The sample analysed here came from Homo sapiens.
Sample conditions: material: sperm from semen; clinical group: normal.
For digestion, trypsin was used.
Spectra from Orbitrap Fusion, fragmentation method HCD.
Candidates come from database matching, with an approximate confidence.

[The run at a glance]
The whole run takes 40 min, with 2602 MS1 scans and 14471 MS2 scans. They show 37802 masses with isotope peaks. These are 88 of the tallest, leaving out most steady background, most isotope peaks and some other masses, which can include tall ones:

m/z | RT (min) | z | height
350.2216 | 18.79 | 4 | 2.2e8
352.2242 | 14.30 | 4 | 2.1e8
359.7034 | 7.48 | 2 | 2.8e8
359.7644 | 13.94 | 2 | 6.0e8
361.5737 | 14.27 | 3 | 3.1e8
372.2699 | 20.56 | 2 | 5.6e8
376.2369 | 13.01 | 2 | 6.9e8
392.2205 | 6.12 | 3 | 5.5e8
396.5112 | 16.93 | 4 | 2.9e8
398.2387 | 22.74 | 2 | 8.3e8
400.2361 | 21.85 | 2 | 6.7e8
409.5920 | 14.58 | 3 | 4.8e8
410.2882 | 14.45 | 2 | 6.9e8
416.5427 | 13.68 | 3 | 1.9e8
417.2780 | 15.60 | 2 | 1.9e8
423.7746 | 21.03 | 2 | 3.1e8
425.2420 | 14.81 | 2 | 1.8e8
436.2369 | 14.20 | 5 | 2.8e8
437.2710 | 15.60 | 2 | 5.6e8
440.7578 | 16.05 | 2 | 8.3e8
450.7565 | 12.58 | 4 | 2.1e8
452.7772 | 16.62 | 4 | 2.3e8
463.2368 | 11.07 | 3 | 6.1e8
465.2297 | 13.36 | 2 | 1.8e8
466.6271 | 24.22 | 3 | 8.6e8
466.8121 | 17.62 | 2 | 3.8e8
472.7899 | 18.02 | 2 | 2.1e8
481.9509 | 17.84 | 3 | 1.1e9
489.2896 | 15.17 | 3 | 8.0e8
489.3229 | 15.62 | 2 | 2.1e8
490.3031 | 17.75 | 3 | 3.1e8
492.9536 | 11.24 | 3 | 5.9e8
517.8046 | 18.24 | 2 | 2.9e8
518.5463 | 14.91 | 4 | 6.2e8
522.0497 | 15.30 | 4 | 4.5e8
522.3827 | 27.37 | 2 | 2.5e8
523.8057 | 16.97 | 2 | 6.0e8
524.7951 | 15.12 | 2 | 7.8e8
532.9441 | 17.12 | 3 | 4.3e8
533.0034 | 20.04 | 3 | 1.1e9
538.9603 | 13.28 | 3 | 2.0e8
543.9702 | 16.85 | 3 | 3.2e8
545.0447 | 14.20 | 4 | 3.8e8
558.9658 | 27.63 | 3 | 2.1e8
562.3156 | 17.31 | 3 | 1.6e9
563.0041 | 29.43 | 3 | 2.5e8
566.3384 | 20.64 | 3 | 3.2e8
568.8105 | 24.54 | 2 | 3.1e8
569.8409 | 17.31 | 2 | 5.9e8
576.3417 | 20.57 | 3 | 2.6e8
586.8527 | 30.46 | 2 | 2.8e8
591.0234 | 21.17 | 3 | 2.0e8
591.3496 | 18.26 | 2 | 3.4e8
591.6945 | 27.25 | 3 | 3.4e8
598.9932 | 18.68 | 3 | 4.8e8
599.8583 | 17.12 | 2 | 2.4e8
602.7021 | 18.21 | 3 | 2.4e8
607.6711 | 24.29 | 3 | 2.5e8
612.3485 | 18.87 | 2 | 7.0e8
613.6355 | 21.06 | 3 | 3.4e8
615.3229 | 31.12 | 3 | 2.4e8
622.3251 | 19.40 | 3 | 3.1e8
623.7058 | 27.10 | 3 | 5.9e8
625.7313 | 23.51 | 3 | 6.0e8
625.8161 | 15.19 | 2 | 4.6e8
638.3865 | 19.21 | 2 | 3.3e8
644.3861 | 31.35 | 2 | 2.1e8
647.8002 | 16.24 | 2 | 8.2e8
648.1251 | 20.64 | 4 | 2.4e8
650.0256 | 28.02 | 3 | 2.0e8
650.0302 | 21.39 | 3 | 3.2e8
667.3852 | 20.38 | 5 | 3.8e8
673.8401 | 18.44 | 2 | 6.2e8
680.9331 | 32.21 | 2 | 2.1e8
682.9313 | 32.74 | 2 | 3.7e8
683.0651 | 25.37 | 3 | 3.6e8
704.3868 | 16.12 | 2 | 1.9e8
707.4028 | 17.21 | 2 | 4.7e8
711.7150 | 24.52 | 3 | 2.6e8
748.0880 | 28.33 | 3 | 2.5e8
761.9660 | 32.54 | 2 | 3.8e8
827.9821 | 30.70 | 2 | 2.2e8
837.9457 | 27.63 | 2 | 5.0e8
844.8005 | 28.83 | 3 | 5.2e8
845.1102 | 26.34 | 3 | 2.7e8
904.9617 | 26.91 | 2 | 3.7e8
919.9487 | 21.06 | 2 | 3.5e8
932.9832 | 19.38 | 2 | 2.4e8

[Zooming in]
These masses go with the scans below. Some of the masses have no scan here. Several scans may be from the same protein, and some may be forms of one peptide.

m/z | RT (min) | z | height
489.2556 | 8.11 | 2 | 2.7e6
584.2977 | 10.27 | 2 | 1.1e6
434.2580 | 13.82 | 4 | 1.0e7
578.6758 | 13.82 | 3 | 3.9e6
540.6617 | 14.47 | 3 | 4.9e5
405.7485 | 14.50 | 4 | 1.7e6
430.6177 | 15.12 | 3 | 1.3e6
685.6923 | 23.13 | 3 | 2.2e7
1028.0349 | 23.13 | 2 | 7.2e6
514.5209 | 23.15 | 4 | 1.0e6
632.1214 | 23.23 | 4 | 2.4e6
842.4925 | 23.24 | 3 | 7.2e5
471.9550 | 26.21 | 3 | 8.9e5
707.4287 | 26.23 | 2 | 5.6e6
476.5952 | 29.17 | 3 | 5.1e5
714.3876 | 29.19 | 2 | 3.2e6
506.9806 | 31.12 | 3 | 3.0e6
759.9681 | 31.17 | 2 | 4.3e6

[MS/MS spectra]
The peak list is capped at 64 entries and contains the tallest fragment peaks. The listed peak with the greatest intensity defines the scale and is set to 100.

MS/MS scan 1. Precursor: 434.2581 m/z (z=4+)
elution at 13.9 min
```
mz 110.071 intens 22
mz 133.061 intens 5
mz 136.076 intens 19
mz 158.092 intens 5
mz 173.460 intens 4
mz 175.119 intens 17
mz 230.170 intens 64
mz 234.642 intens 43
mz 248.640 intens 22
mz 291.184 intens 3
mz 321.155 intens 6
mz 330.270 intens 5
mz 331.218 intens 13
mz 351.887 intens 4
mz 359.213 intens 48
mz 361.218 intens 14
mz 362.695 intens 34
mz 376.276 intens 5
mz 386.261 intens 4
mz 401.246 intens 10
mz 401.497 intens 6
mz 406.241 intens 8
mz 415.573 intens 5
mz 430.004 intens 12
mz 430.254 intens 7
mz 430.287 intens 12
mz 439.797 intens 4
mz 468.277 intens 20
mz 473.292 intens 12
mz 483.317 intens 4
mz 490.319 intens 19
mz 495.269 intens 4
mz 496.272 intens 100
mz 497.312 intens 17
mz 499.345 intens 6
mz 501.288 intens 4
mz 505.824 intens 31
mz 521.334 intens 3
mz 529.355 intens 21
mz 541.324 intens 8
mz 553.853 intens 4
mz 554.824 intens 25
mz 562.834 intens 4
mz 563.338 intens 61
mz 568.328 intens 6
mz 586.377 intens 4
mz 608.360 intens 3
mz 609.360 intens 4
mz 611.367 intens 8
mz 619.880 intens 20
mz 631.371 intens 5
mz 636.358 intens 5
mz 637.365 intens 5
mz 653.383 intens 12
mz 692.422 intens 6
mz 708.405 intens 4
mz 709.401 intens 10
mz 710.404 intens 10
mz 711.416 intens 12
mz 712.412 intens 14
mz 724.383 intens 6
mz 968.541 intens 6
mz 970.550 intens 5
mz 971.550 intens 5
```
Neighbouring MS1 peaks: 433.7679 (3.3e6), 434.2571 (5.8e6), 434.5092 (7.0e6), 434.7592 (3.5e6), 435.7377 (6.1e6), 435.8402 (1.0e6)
Marked peaks: y1 133.061, y2 490.319, y3 653.383, y4^2 505.824, y5^2 563.338, y6^2 619.880, b1 359.213, b2 496.272, b2^2 248.640, b3 609.360, b4 724.383, b4^2 362.695, b5^2 541.324, b5^3 361.218, b6^3 415.573, y2-NH3 473.292, y3-NH3 636.358, y4-NH3^2 497.312, y5-NH3^2 554.824, y6-NH3^2 611.367, a1 331.218, a2 468.277, parent-NH3^4 430.004, internal IDK[+229.1629] 586.377, immonium H 110.071, immonium Y 136.076, cleaved tag 230.170, parent-NH3^4 isotope 430.254
First choice: [+229.1629]-EHIDK[+229.1629]YK[+229.1629]N
Conf.: 99%
Source protein: Medium-chain specific acyl-CoA dehydrogenase, mitochondrial (ACADM, P11310)

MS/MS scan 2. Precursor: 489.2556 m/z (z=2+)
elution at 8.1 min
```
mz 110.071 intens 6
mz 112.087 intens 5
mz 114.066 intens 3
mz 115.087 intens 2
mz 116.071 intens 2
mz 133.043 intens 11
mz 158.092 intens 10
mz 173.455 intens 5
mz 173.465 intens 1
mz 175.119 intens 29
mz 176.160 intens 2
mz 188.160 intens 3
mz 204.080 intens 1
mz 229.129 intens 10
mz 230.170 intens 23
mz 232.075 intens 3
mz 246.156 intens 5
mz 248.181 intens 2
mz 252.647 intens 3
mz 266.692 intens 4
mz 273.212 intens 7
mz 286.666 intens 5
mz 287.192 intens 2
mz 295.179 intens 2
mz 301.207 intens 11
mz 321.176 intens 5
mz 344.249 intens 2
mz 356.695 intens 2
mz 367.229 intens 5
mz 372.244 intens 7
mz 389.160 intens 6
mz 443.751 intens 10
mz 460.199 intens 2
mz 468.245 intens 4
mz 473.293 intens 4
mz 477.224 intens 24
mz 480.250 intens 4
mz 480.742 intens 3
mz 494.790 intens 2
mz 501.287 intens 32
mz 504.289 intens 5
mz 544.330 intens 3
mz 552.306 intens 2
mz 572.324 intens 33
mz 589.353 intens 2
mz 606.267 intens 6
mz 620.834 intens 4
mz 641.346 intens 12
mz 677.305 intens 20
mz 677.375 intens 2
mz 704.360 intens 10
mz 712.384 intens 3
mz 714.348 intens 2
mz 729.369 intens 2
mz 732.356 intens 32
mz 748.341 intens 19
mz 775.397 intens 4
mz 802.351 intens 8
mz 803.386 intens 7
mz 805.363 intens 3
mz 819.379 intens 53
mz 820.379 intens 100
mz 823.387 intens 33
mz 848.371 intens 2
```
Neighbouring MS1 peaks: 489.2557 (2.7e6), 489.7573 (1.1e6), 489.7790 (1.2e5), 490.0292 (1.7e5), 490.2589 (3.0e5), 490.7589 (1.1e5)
Marked peaks: y1 175.119, y2 246.156, y4 477.224, y5 606.267, y6 677.305, b1 301.207, b2 372.244, b3 501.287, b4 572.324, b5 732.356, b6 803.386, y1-NH3 158.092, y2-NH3 229.129, y3-NH3 389.160, y4-NH3 460.199, b5-H2O 714.348, a1 273.212, a2 344.249, a3 473.293, a4 544.330, a5 704.360, a6 775.397, parent-H2O^2 480.250, parent-NH3^2 480.742, internal AC[+57.0215]-CO 204.080, internal AC[+57.0215] 232.075, immonium R-NH3 112.087, immonium C(cam) 133.043, cleaved tag 230.170
First choice: [+229.1629]-AAEAC[+57.0215]AR
Conf.: 99%
Source protein: UDP-N-acetylhexosamine pyrophosphorylase-like protein 1 (UAP1L1, Q3KQV9)

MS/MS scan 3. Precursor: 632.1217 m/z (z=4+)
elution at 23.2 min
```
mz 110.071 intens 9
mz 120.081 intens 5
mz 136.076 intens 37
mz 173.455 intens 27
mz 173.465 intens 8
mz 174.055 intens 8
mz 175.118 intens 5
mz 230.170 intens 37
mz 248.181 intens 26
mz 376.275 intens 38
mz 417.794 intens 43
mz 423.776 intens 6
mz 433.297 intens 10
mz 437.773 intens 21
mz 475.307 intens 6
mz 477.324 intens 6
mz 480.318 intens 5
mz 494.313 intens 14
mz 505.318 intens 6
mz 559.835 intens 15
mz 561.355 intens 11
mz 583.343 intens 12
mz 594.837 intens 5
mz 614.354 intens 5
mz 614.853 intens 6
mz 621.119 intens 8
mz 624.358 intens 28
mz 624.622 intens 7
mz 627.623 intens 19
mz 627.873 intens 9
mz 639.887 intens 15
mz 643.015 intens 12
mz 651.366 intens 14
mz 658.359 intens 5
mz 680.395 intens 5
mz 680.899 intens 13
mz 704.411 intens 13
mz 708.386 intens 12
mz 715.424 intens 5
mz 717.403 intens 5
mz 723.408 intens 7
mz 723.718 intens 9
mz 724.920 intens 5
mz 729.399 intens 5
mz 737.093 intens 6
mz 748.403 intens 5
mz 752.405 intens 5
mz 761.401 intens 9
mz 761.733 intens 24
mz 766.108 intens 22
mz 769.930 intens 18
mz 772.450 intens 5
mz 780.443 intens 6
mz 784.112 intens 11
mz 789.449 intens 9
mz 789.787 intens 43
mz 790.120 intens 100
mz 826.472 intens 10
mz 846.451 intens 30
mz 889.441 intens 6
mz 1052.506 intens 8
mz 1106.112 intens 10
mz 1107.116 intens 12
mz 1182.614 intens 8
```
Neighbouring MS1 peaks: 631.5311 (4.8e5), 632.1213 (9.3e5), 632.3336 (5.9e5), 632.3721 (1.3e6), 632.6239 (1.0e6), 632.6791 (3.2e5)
Marked peaks: y1 376.275, y2 477.324, y3^2 417.794, y4^2 475.307, y6^2 583.343, y7^2 639.887, y8^2 704.411, y9^2 769.930, y10^2 826.472, y13^3 737.093, b4^2 437.773, b5^2 494.313, b6^2 559.835, b7^2 624.358, b8^2 680.899, b11^2 846.451, b13^3 717.403, parent-H2O^4 627.623, parent-NH3^4 627.873, cleaved tag 230.170
First choice: [+229.1629]-SK[+229.1629]AELMEISEDK[+229.1629]TK[+229.1629]
Conf.: 99%
Source protein: Lupus La protein (SSB, P05455)

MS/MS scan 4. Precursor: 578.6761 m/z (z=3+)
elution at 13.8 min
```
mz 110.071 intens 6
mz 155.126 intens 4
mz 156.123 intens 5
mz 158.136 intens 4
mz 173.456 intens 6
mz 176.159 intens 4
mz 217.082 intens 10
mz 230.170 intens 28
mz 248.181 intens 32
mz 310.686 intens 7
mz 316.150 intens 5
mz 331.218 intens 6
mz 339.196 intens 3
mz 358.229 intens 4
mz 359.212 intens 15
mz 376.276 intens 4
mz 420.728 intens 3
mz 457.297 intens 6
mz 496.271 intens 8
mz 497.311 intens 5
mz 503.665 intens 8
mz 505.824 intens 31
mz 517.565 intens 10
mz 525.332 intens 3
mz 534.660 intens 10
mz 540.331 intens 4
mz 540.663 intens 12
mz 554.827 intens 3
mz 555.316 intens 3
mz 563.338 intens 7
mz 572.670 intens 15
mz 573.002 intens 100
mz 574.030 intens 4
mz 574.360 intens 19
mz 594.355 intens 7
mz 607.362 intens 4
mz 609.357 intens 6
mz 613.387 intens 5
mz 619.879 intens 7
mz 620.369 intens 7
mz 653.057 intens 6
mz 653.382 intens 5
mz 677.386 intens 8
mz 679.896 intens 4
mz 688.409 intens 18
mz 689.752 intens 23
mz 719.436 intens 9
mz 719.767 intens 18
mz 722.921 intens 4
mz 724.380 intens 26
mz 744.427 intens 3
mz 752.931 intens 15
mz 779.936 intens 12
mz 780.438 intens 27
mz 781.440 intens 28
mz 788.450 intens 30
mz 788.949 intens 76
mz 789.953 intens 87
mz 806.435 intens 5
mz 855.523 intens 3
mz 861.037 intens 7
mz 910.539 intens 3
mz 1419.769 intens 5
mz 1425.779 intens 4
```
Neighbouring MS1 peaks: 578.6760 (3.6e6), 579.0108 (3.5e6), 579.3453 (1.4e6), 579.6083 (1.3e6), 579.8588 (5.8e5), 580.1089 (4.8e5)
Same neutral mass as scan 1, in a different charge state and at about the same time. The peaks in common include that scan's b1, b2, b3, b4, y3, y4^2, y5^2 and y6^2.
Marked peaks: y3 653.382, y4^2 505.824, y5^2 563.338, y6^2 619.879, y7^2 688.409, b1 359.212, b2 496.271, b3 609.357, b4 724.380, y4-NH3^2 497.311, y5-NH3^2 554.827, y7-NH3^2 679.896, a1 331.218, parent-H2O^3 572.670, parent-NH3^3 573.002, immonium H 110.071, cleaved tag 230.170
First choice: [+229.1629]-EHIDK[+229.1629]YK[+229.1629]N
Conf.: 99%
Source protein: Medium-chain specific acyl-CoA dehydrogenase, mitochondrial (ACADM, P11310)

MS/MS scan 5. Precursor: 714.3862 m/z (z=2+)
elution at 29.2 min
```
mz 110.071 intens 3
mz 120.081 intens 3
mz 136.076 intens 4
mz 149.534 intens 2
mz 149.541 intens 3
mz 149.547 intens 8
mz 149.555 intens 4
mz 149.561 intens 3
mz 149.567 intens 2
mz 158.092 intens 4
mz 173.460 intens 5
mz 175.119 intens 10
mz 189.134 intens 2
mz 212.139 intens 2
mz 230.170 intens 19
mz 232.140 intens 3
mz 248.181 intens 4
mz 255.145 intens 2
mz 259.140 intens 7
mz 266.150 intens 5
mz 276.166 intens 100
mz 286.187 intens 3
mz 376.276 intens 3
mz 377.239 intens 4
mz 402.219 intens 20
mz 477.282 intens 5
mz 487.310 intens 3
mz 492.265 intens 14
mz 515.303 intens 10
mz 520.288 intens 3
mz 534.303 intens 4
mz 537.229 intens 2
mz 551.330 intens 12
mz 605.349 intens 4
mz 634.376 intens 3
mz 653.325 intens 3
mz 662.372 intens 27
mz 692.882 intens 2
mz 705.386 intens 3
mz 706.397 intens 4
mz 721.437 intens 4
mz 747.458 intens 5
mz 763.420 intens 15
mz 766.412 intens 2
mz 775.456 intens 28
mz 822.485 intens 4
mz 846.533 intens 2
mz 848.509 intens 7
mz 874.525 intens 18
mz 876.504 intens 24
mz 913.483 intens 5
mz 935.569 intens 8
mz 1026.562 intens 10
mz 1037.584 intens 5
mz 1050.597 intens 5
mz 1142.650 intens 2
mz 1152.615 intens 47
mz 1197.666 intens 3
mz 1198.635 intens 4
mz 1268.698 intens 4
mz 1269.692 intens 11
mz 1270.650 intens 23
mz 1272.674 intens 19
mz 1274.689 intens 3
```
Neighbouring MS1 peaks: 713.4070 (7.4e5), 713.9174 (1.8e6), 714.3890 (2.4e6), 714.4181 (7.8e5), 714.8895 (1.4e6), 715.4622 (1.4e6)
Marked peaks: y1 175.119, y2 276.166, y5 653.325, y6 766.412, y7 913.483, y8 1026.562, b2 402.219, b3 515.303, b4 662.372, b5 775.456, b6 874.525, b7 1037.584, b8 1152.615, y1-NH3 158.092, y2-NH3 259.140, y4-NH3 537.229, a3 487.310, a4 634.376, a5 747.458, a6 846.533, parent-H2O^2 705.386, immonium F 120.081, immonium Y 136.076, cleaved tag 230.170
First choice: [+229.1629]-GDIFIVYDTR
Conf.: 90%
Source protein: Protein-glutamine gamma-glutamyltransferase 4 (TGM4, P49221)

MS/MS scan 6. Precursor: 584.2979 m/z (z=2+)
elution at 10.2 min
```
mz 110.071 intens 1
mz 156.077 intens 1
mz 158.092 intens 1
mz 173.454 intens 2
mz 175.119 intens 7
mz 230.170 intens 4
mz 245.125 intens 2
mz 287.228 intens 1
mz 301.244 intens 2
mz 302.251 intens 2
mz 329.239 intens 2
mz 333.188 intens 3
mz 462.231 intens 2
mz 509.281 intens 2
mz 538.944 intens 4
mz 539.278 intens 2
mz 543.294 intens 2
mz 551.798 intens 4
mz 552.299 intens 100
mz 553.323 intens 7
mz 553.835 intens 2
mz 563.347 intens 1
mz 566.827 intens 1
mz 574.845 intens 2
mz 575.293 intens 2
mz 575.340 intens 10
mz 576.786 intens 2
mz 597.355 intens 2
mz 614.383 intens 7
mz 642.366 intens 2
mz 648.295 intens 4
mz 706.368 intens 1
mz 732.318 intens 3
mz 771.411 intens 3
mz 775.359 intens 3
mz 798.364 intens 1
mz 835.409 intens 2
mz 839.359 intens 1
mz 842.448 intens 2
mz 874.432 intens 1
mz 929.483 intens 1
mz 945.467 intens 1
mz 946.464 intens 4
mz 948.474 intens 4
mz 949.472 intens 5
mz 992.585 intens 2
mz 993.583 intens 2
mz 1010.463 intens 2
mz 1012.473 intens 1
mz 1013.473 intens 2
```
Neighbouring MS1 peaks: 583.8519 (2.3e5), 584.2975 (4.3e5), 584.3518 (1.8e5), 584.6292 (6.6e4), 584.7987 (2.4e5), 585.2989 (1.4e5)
Marked peaks: y1 175.119, y3 333.188, y4 462.231, y7 839.359, b1 329.239, b4 706.368, b5 835.409, y1-NH3 158.092, y2-NH3 245.125, y7-CH4SO 775.359, b4-CH4SO 642.366, b5-CH4SO 771.411, b6-CH4SO 842.448, b7-CH4SO 929.483, a1 301.244, parent-CH4SO^2 552.299, parent-H2O^2 575.293, cleaved tag 230.170
First choice: [+229.1629]-VTM[+15.9949]EEASR
Conf.: 90%
Source protein: Choline-phosphate cytidylyltransferase A (PCYT1A, P49585)

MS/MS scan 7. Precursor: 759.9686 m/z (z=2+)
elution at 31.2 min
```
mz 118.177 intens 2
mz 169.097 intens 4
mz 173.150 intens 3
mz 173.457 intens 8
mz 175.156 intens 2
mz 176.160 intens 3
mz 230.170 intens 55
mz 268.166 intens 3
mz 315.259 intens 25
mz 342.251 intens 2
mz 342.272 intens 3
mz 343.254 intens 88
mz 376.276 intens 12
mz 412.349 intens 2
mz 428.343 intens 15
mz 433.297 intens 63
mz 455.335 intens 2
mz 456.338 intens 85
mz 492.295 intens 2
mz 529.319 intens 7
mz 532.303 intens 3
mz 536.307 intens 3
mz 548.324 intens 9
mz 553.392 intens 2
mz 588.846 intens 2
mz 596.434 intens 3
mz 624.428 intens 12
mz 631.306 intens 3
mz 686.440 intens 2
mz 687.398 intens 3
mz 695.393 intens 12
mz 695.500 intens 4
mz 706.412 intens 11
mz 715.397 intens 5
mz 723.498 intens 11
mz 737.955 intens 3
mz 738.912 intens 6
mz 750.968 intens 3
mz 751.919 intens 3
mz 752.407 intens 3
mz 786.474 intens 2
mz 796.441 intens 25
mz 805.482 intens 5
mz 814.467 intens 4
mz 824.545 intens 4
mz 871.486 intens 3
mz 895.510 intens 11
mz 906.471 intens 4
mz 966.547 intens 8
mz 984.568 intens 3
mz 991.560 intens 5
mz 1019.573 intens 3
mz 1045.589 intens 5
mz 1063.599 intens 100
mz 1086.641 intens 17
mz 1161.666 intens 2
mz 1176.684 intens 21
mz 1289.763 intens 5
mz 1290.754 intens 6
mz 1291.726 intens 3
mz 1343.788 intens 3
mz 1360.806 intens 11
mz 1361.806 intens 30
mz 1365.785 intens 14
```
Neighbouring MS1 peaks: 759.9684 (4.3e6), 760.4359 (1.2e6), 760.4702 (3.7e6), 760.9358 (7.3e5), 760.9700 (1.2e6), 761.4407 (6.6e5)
Marked peaks: y1 376.276, y2 433.297, y3 548.324, y4 695.393, y5 796.441, y6 895.510, y7 966.547, y8 1063.599, y8^2 532.303, y9 1176.684, y9^2 588.846, b1 343.254, b2 456.338, b3 553.392, b4 624.428, b5 723.498, b6 824.545, b8 1086.641, y8-H2O 1045.589, a1 315.259, a2 428.343, a4 596.434, a5 695.500, parent-H2O^2 750.968, internal PA 169.097, internal PAV 268.166, internal PAVTFD 631.306, cleaved tag 230.170
First choice: [+229.1629]-LLPAVTFDGK[+229.1629]
Conf.: 99%
Source protein: UDP-N-acetylhexosamine pyrophosphorylase-like protein 1 (UAP1L1, Q3KQV9)

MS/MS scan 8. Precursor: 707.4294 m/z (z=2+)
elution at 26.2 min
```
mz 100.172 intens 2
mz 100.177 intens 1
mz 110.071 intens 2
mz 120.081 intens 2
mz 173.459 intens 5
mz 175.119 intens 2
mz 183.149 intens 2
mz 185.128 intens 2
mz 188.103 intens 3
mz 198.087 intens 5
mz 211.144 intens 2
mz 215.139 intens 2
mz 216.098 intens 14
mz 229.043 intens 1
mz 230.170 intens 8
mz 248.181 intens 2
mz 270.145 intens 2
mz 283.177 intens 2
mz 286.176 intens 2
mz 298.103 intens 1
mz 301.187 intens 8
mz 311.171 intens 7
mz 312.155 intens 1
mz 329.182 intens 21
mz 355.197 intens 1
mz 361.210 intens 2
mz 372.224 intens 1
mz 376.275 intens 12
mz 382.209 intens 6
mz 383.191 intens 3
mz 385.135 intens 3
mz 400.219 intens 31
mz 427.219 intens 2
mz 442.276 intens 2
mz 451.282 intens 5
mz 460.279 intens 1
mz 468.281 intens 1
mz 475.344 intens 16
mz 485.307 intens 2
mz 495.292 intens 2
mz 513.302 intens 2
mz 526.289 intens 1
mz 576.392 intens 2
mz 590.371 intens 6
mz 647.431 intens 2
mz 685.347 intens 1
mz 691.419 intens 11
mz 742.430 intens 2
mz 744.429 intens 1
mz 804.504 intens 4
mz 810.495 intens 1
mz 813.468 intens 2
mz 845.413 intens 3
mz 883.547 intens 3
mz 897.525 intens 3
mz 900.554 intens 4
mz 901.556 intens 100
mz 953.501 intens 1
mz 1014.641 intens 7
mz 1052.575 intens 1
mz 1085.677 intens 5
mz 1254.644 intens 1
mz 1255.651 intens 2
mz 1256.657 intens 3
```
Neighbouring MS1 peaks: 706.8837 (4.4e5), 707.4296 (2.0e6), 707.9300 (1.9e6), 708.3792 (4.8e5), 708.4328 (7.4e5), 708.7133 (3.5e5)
Marked peaks: y1 376.275, y2 475.344, y3 590.371, y4 691.419, y5 804.504, y6 901.556, y6^2 451.282, y7 1014.641, y8 1085.677, b2 216.098, b3 329.182, b4 400.219, b5 513.302, y6-H2O 883.547, y6-H2O^2 442.276, b2-H2O 198.087, b3-H2O 311.171, b3-NH3 312.155, b4-H2O 382.209, b4-NH3 383.191, b5-H2O 495.292, a2 188.103, a3 301.187, a4 372.224, a5 485.307, internal IP-CO 183.149, internal LA 185.128, internal IP 211.144, internal TL 215.139, internal TLA 286.176, internal PLTD 427.219, internal PLTDV 526.289, cleaved tag 230.170
First choice: NTLAIPLTDVK[+229.1629]
Conf.: 99%
Source protein: Protein-glutamine gamma-glutamyltransferase 4 (TGM4, P49221)

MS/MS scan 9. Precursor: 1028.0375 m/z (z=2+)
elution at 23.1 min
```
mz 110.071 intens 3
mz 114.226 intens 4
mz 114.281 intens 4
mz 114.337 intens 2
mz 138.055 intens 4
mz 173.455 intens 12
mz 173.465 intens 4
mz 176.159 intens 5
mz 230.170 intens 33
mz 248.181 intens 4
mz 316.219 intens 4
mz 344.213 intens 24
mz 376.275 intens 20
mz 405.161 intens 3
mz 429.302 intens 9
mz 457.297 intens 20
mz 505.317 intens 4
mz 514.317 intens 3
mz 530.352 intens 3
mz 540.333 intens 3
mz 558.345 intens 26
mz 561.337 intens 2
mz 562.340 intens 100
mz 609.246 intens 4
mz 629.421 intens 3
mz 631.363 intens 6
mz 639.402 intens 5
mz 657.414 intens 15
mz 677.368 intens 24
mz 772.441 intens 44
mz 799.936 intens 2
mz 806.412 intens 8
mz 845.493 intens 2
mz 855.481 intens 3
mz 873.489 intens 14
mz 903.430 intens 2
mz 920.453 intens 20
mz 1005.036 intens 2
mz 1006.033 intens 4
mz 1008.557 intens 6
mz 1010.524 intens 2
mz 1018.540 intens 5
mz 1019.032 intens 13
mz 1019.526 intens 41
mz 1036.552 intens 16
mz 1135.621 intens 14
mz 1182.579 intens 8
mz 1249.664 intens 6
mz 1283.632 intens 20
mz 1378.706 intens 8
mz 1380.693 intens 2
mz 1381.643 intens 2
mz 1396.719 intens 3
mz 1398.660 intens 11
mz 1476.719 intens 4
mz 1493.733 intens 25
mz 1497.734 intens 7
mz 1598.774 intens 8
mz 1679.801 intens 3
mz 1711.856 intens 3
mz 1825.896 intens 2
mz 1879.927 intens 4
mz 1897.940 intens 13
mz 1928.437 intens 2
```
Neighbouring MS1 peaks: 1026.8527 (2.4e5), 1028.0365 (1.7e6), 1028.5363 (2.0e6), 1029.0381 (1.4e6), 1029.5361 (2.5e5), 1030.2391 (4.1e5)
Marked peaks: y1 376.275, y2 505.317, y3 562.340, y4 677.368, y5 806.412, y6 920.453, y7 1019.526, y8 1182.579, y9 1283.632, y10 1398.660, y11 1497.734, y12 1598.774, y13 1711.856, b1 344.213, b2 457.297, b3 558.345, b4 657.414, b5 772.441, b6 873.489, b7 1036.552, b8 1135.621, b9 1249.664, b10 1378.706, b11 1493.733, b13 1679.801, y6-NH3 903.430, y10-NH3 1381.643, b3-H2O 540.333, b4-H2O 639.402, b6-H2O 855.481, b7-H2O 1018.540, b11-NH3 1476.719, a1 316.219, a2 429.302, a3 530.352, a4 629.421, a6 845.493, a7 1008.557, parent-H2O^2 1019.032, cleaved tag 230.170
First choice: [+229.1629]-NLTVDTYVNEN[+0.9840]GEK[+229.1629]
Conf.: 99%
Source protein: Protein-glutamine gamma-glutamyltransferase 4 (TGM4, P49221)

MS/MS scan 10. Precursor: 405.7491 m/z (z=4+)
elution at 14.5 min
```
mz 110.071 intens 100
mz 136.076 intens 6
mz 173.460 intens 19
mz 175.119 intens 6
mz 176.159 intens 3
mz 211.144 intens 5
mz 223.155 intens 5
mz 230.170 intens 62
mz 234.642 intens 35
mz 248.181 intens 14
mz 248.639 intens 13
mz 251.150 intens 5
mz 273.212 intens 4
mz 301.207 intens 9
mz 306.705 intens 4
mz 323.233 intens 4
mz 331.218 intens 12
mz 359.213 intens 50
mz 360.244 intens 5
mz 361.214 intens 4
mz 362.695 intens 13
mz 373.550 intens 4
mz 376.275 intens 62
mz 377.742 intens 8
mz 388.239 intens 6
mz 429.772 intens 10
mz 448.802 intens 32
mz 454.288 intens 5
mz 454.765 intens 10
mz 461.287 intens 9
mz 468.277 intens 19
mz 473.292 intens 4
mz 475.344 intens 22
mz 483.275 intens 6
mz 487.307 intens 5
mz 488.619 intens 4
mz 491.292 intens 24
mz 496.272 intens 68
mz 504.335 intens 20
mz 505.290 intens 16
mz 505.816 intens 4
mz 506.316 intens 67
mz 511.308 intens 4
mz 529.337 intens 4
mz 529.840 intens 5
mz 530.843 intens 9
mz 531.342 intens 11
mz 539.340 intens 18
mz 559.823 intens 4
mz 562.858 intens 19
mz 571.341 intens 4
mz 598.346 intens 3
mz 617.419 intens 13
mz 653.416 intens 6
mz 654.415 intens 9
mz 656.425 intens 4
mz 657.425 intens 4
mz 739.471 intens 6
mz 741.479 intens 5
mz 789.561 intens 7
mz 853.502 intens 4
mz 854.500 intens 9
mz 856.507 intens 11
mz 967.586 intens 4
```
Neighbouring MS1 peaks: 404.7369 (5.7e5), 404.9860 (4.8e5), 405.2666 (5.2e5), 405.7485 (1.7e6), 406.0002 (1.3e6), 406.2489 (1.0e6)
Compared with scan 1, the neutral mass is about 114.04 Da lighter. Shared peaks include scan 1's b1, b2, b2^2, b4^2 and b5^3. Shifted by that mass, divided by the ion's charge: scan 1's y2 to 376.275 (y1 here), y3 to 539.340 (y2 here), y4^2 to 448.802 (y3^2 here), y5^2 to 506.316 (y4^2 here), y6^2 to 562.858 (y5^2 here).
Marked peaks: y1 376.275, y2 539.340, y3^2 448.802, y4^2 506.316, y5^2 562.858, b1 359.213, b2 496.272, b2^2 248.639, b4^2 362.695, b5^3 361.214, a1 331.218, a2 468.277, internal HI-CO 223.155, internal HI 251.150, internal DK[+229.1629] 473.292, immonium H 110.071, immonium Y 136.076, cleaved tag 230.170
First choice: [+229.1629]-EHIDK[+229.1629]YK[+229.1629]
Conf.: 99%
Source protein: Medium-chain specific acyl-CoA dehydrogenase, mitochondrial (ACADM, P11310)

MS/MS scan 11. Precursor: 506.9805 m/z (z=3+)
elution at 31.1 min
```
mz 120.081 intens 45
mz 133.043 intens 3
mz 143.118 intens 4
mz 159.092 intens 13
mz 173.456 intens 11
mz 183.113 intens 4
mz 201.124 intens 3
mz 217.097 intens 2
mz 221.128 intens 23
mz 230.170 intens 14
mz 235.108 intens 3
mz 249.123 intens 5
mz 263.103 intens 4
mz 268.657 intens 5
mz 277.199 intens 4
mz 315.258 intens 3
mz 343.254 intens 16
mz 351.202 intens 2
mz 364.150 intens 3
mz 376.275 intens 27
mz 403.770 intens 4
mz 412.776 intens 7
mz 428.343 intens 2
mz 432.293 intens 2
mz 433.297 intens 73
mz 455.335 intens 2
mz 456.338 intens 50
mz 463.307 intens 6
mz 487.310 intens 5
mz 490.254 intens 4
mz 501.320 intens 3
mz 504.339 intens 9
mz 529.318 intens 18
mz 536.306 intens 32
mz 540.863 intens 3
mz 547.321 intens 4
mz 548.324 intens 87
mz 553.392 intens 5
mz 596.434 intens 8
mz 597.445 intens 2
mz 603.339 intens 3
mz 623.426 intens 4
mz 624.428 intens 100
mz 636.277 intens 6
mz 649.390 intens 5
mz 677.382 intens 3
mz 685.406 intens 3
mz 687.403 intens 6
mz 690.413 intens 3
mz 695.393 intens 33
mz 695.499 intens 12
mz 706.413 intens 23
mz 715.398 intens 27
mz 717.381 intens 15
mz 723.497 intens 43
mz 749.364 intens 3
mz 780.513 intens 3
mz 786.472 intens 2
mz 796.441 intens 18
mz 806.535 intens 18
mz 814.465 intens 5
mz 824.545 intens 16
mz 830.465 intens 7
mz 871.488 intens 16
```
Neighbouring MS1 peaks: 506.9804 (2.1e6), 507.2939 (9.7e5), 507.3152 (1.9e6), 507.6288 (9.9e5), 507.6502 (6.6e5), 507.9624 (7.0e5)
Same neutral mass as scan 7, at another charge and at about the same time. Shared peaks include that scan's b4, b5, b6, y1, y2, y3, y4 and y5.
Marked peaks: y1 376.275, y2 433.297, y3 548.324, y4 695.393, y5 796.441, b1 343.254, b2 456.338, b3 553.392, b4 624.428, b5 723.497, b6 824.545, y4-H2O 677.382, b6-H2O 806.535, a1 315.258, a2 428.343, a4 596.434, a5 695.499, internal VT-H2O 183.113, internal VT 201.124, internal TF-CO 221.128, internal FD-CO 235.108, internal TF 249.123, internal FD 263.103, internal TFD 364.150, immonium F 120.081, cleaved tag 230.170
First choice: [+229.1629]-LLPAVTFDGK[+229.1629]
Conf.: 99%
Source protein: UDP-N-acetylhexosamine pyrophosphorylase-like protein 1 (UAP1L1, Q3KQV9)

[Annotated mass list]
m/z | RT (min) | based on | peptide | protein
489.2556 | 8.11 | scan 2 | [+229.1629]-AAEAC[+57.0215]AR | UAP1L1
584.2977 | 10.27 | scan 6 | [+229.1629]-VTM[+15.9949]EEASR | PCYT1A
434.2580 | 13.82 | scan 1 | [+229.1629]-EHIDK[+229.1629]YK[+229.1629]N | ACADM
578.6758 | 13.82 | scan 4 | [+229.1629]-EHIDK[+229.1629]YK[+229.1629]N | ACADM
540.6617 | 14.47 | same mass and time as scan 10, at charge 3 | [+229.1629]-EHIDK[+229.1629]YK[+229.1629] | ACADM
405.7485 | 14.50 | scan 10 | [+229.1629]-EHIDK[+229.1629]YK[+229.1629] | ACADM
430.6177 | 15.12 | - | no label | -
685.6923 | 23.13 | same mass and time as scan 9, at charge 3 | [+229.1629]-NLTVDTYVNEN[+0.9840]GEK[+229.1629] | TGM4
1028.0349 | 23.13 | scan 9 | [+229.1629]-NLTVDTYVNEN[+0.9840]GEK[+229.1629] | TGM4
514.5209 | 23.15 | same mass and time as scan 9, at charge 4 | [+229.1629]-NLTVDTYVNEN[+0.9840]GEK[+229.1629] | TGM4
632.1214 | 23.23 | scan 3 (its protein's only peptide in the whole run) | [+229.1629]-SK[+229.1629]AELMEISEDK[+229.1629]TK[+229.1629] | SSB (rests on one peptide)
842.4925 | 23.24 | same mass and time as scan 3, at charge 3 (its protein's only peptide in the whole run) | [+229.1629]-SK[+229.1629]AELMEISEDK[+229.1629]TK[+229.1629] | SSB (rests on one peptide)
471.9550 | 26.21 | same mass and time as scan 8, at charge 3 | NTLAIPLTDVK[+229.1629] | TGM4
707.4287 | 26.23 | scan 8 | NTLAIPLTDVK[+229.1629] | TGM4
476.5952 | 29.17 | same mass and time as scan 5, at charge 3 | [+229.1629]-GDIFIVYDTR | TGM4
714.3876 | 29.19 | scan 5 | [+229.1629]-GDIFIVYDTR | TGM4
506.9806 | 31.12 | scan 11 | [+229.1629]-LLPAVTFDGK[+229.1629] | UAP1L1
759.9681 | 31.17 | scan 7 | [+229.1629]-LLPAVTFDGK[+229.1629] | UAP1L1

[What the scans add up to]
- Scans 1, 4 and 10: 2 peptides of Medium-chain specific acyl-CoA dehydrogenase, mitochondrial (ACADM, P11310). These scans cover residues 414-421 of its 421 residues.
- Scans 2, 7 and 11: 2 peptides of UDP-N-acetylhexosamine pyrophosphorylase-like protein 1 (UAP1L1, Q3KQV9). These scans cover residues 53-59 and 201-210 of its 507 residues.
- Scans 5, 8 and 9: 3 peptides of Protein-glutamine gamma-glutamyltransferase 4 (TGM4, P49221). These scans cover residues 301-314, 374-383 and 611-621 of its 684 residues.